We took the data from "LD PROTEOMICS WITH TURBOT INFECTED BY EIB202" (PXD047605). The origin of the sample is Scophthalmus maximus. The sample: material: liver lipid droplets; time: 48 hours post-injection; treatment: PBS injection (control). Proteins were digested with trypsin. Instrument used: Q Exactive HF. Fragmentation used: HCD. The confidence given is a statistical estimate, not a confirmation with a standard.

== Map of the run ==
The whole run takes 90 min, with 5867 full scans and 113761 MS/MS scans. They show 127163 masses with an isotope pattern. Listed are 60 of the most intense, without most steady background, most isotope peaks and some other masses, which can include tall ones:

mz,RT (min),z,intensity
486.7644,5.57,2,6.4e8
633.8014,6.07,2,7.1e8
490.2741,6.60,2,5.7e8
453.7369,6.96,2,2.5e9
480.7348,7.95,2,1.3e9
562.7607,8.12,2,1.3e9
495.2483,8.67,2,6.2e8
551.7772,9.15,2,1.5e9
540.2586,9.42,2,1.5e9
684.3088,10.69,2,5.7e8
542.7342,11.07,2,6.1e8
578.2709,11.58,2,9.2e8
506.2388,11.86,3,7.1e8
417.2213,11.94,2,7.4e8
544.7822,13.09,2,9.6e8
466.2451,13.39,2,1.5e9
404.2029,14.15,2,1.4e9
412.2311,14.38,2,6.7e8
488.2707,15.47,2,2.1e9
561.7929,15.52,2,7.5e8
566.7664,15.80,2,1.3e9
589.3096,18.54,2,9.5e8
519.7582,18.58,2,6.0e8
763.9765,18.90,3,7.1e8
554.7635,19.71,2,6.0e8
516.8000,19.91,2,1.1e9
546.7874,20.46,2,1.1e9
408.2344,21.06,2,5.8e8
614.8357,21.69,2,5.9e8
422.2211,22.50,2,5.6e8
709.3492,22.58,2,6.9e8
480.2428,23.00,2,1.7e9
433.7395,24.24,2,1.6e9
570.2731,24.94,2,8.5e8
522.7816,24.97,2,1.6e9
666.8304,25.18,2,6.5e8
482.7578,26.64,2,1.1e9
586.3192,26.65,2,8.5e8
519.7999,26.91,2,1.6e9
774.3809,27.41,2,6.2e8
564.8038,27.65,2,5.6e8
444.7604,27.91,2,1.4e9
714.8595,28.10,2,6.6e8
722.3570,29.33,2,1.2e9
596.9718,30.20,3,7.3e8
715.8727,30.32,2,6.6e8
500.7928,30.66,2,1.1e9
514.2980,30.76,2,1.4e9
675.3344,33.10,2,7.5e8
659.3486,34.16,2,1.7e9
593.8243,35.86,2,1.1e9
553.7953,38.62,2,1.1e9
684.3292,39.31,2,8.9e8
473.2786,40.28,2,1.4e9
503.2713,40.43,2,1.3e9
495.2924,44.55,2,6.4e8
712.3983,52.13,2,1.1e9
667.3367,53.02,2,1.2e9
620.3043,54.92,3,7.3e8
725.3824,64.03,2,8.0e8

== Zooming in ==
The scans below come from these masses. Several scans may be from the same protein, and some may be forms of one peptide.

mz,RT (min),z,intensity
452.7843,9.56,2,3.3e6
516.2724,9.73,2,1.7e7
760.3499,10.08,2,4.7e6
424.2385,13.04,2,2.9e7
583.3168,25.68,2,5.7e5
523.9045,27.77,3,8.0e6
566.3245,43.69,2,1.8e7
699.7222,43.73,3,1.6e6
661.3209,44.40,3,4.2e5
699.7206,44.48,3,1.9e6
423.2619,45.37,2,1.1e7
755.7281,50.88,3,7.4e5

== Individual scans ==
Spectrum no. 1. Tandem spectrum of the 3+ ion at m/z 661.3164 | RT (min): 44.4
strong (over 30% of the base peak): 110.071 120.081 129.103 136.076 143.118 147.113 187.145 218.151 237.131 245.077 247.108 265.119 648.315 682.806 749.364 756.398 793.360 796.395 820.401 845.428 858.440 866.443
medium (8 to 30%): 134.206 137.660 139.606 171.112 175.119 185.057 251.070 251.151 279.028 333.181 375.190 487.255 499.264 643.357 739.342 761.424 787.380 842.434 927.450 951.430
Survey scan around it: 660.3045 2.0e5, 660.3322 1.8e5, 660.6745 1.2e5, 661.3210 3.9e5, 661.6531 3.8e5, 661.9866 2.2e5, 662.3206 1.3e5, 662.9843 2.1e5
Fragment matches: y1 at 147.11, y2 at 218.15, y3 at 333.18, y6 at 648.32, y7 at 749.36, y7(2+) at 375.19, y9 at 951.43, y12(2+) at 682.81, y13(2+) at 739.34, y15(2+) at 845.43, y1-H2O at 129.10, y14-NH3(2+) at 787.38, b4-H2O at 487.26, b7-H2O at 866.44, a2 at 265.12, internal LH at 251.15, immonium H at 110.07, immonium F at 120.08, immonium Y at 136.08
Possible sequences: {"EYVLLHEFSDTSEVDAK": "confident"}

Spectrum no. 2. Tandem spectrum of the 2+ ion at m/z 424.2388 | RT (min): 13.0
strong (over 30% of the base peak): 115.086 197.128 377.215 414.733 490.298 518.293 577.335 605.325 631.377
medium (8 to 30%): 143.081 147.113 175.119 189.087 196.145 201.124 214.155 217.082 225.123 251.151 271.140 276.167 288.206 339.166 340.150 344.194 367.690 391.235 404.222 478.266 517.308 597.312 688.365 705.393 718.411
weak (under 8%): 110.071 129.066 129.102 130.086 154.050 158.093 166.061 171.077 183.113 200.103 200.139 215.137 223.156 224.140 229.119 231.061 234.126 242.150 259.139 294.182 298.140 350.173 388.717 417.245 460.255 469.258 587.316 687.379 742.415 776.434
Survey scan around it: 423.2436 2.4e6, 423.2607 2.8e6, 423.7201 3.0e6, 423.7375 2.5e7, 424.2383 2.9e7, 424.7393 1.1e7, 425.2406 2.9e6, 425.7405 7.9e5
Fragment matches: y1 at 147.11, y2 at 294.18, y3 at 391.24, y4 at 478.27, y5 at 577.34, y6 at 705.39, y7 at 776.43, y7(2+) at 388.72, b2 at 143.08, b3 at 271.14, y1-H2O at 129.10, y1-NH3 at 130.09, y4-H2O at 460.26, y6-H2O at 687.38, y6-NH3 at 688.37, y6-H2O(2+) at 344.19, a2 at 115.09
Possible sequences: {"AAQVSPFK": "confident"}

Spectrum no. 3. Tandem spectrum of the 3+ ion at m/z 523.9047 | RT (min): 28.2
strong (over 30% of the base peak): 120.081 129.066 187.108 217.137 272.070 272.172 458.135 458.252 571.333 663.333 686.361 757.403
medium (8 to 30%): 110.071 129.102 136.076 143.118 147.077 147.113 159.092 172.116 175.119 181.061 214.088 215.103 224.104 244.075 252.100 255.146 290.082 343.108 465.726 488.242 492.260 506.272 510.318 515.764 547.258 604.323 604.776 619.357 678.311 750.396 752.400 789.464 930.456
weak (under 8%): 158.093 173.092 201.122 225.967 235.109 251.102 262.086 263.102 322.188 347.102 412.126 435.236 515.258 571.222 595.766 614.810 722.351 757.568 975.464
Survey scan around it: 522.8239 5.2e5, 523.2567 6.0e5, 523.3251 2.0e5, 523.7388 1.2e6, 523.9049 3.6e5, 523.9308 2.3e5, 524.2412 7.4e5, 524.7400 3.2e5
Fragment matches: y1 at 175.12, y4 at 510.32, y8 at 930.46, y8(2+) at 465.73, y9(2+) at 547.26, y10(2+) at 604.78, y11(2+) at 678.31, b2 at 215.10, y1-NH3 at 158.09, y9-CH4SO(2+) at 515.26, y10-H2O(2+) at 595.77, a2 at 187.11, immonium H at 110.07, immonium F at 120.08, immonium Y at 136.08, y9-CH4SO(2+) M+1 at 515.76
Possible sequences: {"DVFDYGTM[+15.9949]DHVVR": "confident"}

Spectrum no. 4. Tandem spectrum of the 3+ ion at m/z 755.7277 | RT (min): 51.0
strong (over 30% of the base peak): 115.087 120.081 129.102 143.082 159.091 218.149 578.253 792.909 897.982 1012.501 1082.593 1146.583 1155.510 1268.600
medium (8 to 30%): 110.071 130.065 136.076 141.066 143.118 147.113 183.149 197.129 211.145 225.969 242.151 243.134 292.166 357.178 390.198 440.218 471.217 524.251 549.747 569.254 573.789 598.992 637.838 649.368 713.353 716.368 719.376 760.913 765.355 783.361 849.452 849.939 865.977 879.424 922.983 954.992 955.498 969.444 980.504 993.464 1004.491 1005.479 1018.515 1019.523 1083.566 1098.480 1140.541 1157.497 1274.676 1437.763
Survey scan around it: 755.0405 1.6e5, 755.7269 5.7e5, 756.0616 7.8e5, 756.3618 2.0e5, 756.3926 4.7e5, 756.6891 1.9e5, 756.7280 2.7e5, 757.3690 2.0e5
Fragment matches: y1 at 147.11, y2 at 218.15, y4 at 390.20, y11 at 1146.58, y11(2+) at 573.79, y12 at 1274.68, y12(2+) at 637.84, y13 at 1437.76, y13(2+) at 719.38, y14(2+) at 792.91, y15(2+) at 849.45, y16(2+) at 897.98, y17(2+) at 954.99, y18(2+) at 1012.50, b2 at 143.08, b3 at 242.15, b4 at 357.18, b5 at 471.22, b13(2+) at 716.37, y1-H2O at 129.10, y14-CH4SO(2+) at 760.91, y16-CH4SO(2+) at 865.98, a2 at 115.09, internal PI-CO at 183.15, internal PI at 211.15, internal YK at 292.17, internal PIFYK at 649.37, immonium F at 120.08, immonium Y at 136.08, y17(2+) M+1 at 955.50
Possible sequences: {"AAVDNPIFYKPNTAM[+15.9949]LLGDAK": "confident"}

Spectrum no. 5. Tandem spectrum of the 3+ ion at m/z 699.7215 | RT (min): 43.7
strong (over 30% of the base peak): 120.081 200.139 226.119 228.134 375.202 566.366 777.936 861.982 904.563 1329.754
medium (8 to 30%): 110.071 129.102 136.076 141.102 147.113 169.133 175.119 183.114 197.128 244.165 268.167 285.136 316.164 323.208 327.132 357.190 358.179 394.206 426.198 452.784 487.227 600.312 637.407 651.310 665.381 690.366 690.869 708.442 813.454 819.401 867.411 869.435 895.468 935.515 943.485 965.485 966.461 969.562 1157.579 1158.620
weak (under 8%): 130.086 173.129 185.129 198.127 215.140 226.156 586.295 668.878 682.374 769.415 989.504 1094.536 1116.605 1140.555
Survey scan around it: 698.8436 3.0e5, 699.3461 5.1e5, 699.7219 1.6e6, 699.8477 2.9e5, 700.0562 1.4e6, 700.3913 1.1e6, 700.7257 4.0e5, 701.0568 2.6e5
Fragment matches: y1 at 147.11, y2 at 244.17, y5 at 566.37, y6 at 637.41, y7 at 708.44, y9 at 904.56, y9(2+) at 452.78, y13 at 1329.75, y13(2+) at 665.38, y15(2+) at 777.94, y16(2+) at 813.45, y17(2+) at 861.98, y18(2+) at 935.52, b2 at 228.13, b3 at 375.20, b10 at 1094.54, y1-H2O at 129.10, y1-NH3 at 130.09, y2-H2O at 226.16, y15-NH3(2+) at 769.42, b3-H2O at 357.19, b3-NH3 at 358.18, a2 at 200.14, internal VP-CO at 169.13, internal VP at 197.13, internal PQ at 226.12, internal PVA at 268.17, internal FPA at 316.16, internal PPK at 323.21, internal PN[+0.9840]N at 327.13, internal PAPQ at 394.21, internal PN[+0.9840]NV at 426.20, internal PQPN[+0.9840]NV at 651.31, immonium F at 120.08
Possible sequences: {"NLFPAPQPN[+0.9840]NVPVAAPPKPK": "possible", "NLFPAPQPNN[+0.9840]VPVAAPPKPK": "possible"}

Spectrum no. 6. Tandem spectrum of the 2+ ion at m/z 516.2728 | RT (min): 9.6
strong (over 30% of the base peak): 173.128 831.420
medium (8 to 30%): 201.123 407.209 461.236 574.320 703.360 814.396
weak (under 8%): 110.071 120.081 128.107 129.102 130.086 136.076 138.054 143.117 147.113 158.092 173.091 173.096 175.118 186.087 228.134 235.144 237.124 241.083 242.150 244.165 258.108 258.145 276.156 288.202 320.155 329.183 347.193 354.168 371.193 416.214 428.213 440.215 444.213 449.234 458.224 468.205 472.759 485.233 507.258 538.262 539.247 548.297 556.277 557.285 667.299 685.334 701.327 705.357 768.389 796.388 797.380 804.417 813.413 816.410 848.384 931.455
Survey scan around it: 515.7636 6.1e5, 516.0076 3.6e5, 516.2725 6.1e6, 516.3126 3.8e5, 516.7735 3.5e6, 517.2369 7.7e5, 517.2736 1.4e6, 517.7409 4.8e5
Fragment matches: y1 at 147.11, y2 at 276.16, y3 at 347.19, y4 at 461.24, y5 at 574.32, y6 at 703.36, y7 at 831.42, y7(2+) at 416.21, y8(2+) at 472.76, b2 at 201.12, b3 at 329.18, b4 at 458.22, y1-H2O at 129.10, y1-NH3 at 130.09, y2-H2O at 258.15, y4-NH3 at 444.21, y7-H2O at 813.41, y7-NH3 at 814.40, y7-H2O(2+) at 407.21, b4-H2O at 440.22, a2 at 173.13, internal NA-CO at 158.09, internal NA at 186.09, internal LN at 228.13, internal IQ at 242.15, internal QE at 258.11, internal IQE at 371.19, internal ELNA at 428.21, internal QELN at 485.23
Possible sequences: {"SIQELNAEK": "confident"}

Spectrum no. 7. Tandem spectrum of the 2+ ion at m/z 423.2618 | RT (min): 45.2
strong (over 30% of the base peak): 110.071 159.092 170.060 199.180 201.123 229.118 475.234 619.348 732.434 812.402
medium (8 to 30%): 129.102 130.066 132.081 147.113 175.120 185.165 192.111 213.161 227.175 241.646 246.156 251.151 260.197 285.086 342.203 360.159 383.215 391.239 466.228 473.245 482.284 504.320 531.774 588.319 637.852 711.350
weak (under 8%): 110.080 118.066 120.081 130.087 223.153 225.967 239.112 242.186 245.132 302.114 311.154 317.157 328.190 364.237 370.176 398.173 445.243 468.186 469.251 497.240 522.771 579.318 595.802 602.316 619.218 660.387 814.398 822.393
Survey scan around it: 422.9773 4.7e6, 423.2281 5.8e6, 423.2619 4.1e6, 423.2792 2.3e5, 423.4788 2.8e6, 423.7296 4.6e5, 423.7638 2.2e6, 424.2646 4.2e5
Fragment matches: y1 at 147.11, y2 at 260.20, y3 at 391.24, y4 at 504.32, y5 at 619.35, y6 at 732.43, b2 at 227.18, b3 at 342.20, y1-H2O at 129.10, y1-NH3 at 130.09, y2-H2O at 242.19, a2 at 199.18, internal DLM at 360.16, internal LDLM at 473.25
Possible sequences: {"LLDLMIK": "likely", "IIDIMLK": "unlikely"}

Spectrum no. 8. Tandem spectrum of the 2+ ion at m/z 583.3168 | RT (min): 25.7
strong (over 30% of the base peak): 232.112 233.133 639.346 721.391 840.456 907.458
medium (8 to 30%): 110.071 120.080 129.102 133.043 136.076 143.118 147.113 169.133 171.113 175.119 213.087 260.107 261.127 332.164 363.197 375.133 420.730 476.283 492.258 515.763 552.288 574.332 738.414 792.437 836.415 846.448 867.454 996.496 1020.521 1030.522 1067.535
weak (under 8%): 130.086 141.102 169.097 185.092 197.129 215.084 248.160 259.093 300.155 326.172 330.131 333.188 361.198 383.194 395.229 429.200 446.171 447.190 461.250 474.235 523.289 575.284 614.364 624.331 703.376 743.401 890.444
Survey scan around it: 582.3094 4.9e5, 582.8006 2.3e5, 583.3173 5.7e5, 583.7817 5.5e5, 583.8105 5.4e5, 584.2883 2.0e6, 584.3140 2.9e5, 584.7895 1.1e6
Fragment matches: y1 at 175.12, y6 at 614.36, y7 at 743.40, y8 at 840.46, y8(2+) at 420.73, b2 at 213.09, b3 at 326.17, b9 at 890.44, y7-H2O(2+) at 363.20, a2 at 185.09
Possible sequences: {"DPIPEAVAPTR": "probable"}
Further peaks fit a co-eluting peptide: M[+15.9949]LADPTGAFTK, charge 2, m/z 584.29; its peaks: y1 at 147.11, y2 at 248.16, b2 at 261.13, b3 at 332.16, y3 at 395.23, b4 at 447.19, y5 at 523.29, y6 at 624.33, y7 at 721.39, y8 at 836.42, y9 at 907.46

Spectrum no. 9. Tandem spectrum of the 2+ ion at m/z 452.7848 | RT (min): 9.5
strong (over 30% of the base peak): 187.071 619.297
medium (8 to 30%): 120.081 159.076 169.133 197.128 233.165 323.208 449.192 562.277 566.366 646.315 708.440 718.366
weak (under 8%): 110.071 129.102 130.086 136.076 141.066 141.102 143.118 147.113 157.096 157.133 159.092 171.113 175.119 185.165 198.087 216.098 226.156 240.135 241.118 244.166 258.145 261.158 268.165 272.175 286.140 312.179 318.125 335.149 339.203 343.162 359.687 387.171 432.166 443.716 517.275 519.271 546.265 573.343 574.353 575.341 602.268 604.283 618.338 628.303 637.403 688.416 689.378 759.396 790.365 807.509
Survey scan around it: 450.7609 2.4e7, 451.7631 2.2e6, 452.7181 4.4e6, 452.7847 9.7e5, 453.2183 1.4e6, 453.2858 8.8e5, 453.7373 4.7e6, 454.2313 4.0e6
Fragment matches: y1 at 147.11, y2 at 244.17, y5 at 566.37, y6 at 637.40, y7 at 708.44, y8 at 807.51, b2 at 197.13, b3 at 268.17, b4 at 339.20, y1-H2O at 129.10, y1-NH3 at 130.09, y2-H2O at 226.16, a2 at 169.13, internal AAP at 240.14, internal PPK at 323.21
Possible sequences: {"PVAAPPKPK": "confident"}

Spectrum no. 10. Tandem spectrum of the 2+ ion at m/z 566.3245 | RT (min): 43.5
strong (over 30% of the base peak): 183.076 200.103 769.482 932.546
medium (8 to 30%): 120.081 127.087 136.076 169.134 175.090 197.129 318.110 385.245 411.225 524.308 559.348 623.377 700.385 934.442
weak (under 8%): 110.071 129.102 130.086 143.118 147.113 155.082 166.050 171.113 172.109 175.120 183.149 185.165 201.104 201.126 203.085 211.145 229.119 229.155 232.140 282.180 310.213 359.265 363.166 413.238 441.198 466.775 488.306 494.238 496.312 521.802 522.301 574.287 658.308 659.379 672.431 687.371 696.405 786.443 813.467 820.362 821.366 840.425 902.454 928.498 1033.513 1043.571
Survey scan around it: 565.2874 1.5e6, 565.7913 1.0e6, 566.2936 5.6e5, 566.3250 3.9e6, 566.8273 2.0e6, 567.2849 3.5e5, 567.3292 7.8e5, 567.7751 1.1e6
Fragment matches: y1 at 147.11, y3 at 359.27, y4 at 488.31, y5 at 559.35, y6 at 672.43, y7 at 769.48, y7(2+) at 385.25, y8 at 932.55, y8(2+) at 466.78, b2 at 200.10, b3 at 363.17, y1-H2O at 129.10, y1-NH3 at 130.09, y2-NH3 at 229.16, y9-NH3 at 1043.57, y9-H2O(2+) at 521.80, b2-NH3 at 183.08, a2 at 172.11, internal PI-CO at 183.15, internal PI at 211.15, internal PIA at 282.18, internal PIAE at 411.23, internal AELV at 413.24, internal PIAEL at 524.31, internal PIAELV at 623.38, immonium Y at 136.08, y9-H2O(2+) M+1 at 522.30
Possible sequences: {"AQYPIAELVK": "confident"}

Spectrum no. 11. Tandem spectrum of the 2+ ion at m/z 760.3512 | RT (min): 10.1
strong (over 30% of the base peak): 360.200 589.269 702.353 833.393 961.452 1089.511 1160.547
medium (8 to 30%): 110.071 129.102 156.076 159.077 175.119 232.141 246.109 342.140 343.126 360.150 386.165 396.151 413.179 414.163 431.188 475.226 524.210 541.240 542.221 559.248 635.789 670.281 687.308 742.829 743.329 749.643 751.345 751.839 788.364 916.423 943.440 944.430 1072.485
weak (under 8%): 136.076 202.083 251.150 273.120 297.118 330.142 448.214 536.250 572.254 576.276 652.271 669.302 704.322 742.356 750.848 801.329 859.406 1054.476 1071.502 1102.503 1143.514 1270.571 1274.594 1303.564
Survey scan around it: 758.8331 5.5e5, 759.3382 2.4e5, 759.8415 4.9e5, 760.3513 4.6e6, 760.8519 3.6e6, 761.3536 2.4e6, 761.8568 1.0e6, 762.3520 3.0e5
Fragment matches: y1 at 175.12, y2 at 232.14, y3 at 360.20, y4 at 475.23, y5 at 589.27, y6 at 702.35, y7 at 833.39, y8 at 961.45, y9 at 1089.51, y10 at 1160.55, y11 at 1274.59, b2 at 159.08, b3 at 246.11, b4 at 360.15, b5 at 431.19, b6 at 559.25, b7 at 687.31, y8-H2O at 943.44, y8-NH3 at 944.43, y9-H2O at 1071.50, y9-NH3 at 1072.49, y9-H2O(2+) at 536.25, y10-NH3 at 1143.51, b4-H2O at 342.14, b4-NH3 at 343.13, b5-H2O at 413.18, b5-NH3 at 414.16, b6-H2O at 541.24, b6-NH3 at 542.22, b7-NH3 at 670.28, prec-H2O(2+) at 751.35, prec-NH3(2+) at 751.84, internal SN at 202.08, internal SNA at 273.12, internal GSNA at 330.14
Possible sequences: {"TGSNAQQMLNDQGR": "confident"}

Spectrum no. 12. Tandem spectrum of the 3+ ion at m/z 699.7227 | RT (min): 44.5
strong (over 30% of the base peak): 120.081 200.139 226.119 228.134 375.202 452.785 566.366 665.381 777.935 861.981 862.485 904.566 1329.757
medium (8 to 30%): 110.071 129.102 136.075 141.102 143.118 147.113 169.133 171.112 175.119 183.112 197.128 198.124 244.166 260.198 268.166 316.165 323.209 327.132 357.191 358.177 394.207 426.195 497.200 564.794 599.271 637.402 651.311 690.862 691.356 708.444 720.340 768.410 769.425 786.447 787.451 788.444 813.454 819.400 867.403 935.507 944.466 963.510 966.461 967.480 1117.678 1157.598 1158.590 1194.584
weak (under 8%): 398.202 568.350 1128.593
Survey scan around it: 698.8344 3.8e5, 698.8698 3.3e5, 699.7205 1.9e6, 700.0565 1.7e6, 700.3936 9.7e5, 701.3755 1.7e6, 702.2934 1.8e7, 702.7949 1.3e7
Compared with scan 9, this peptide measures about 1192.59 Da heavier. Recurring here: scan 9's y1, y2, y5, y6 and y7.
Fragment matches: y1 at 147.11, y2 at 244.17, y5 at 566.37, y6 at 637.40, y7 at 708.44, y9 at 904.57, y9(2+) at 452.79, y11 at 1117.68, y13 at 1329.76, y13(2+) at 665.38, y15(2+) at 777.94, y16(2+) at 813.45, y17(2+) at 861.98, y18(2+) at 935.51, b2 at 228.13, b3 at 375.20, b7 at 768.41, y1-H2O at 129.10, y15-NH3(2+) at 769.43, b3-H2O at 357.19, b3-NH3 at 358.18, a2 at 200.14, internal VA-CO at 143.12, internal VP-CO at 169.13, internal VA at 171.11, internal VP at 197.13, internal PQ-CO at 198.12, internal PQ at 226.12, internal PVA at 268.17, internal FPA at 316.17, internal PPK at 323.21, internal PN[+0.9840]N at 327.13, internal PAPQ at 394.21, internal PQPN[+0.9840]NV at 651.31, immonium F at 120.08, y17(2+) M+1 at 862.49
Possible sequences: {"NLFPAPQPN[+0.9840]NVPVAAPPKPK": "probable", "NLFPAPQPNN[+0.9840]VPVAAPPKPK": "unlikely"}

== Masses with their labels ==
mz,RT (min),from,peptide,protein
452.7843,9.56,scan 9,PVAAPPKPK,nnt
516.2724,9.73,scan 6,SIQELNAEK,nnt
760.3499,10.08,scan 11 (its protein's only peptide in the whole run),TGSNAQQMLNDQGR,FXYD domain-containing ion transport regulator (A0A2U9AZG0) (rests on one peptide)
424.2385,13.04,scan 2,AAQVSPFK,nnt
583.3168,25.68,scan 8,DPIPEAVAPTR,Plexin b2b (A0A8D3CCB4)
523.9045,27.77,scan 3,DVFDYGTM[+15.9949]DHVVR,nnt
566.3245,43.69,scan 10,AQYPIAELVK,nnt
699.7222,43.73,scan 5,NLFPAPQPN[+0.9840]NVPVAAPPKPK (site uncertain),nnt
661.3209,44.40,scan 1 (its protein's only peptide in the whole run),EYVLLHEFSDTSEVDAK,SNIP1 (rests on one peptide)
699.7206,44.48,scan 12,NLFPAPQPN[+0.9840]NVPVAAPPKPK (site uncertain),nnt
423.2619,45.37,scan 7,LLDLMIK (I or L uncertain),Plexin b2b (A0A8D3CCB4)
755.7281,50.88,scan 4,AAVDNPIFYKPNTAM[+15.9949]LLGDAK,nnt

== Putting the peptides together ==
- Scans 2, 3, 4, 5, 6, 9, 10 and 12: 7 peptides of NAD(P) transhydrogenase, mitochondrial (nnt, A0A2U9CF93). These scans cover residues 413-425, 435-471, 941-950 and 1051-1071 of its 1087 residues.
- Scans 7 and 8: 2 peptides of Plexin b2b (A0A8D3CCB4). These scans cover residues 925-935 and 1184-1190 of its 1849 residues.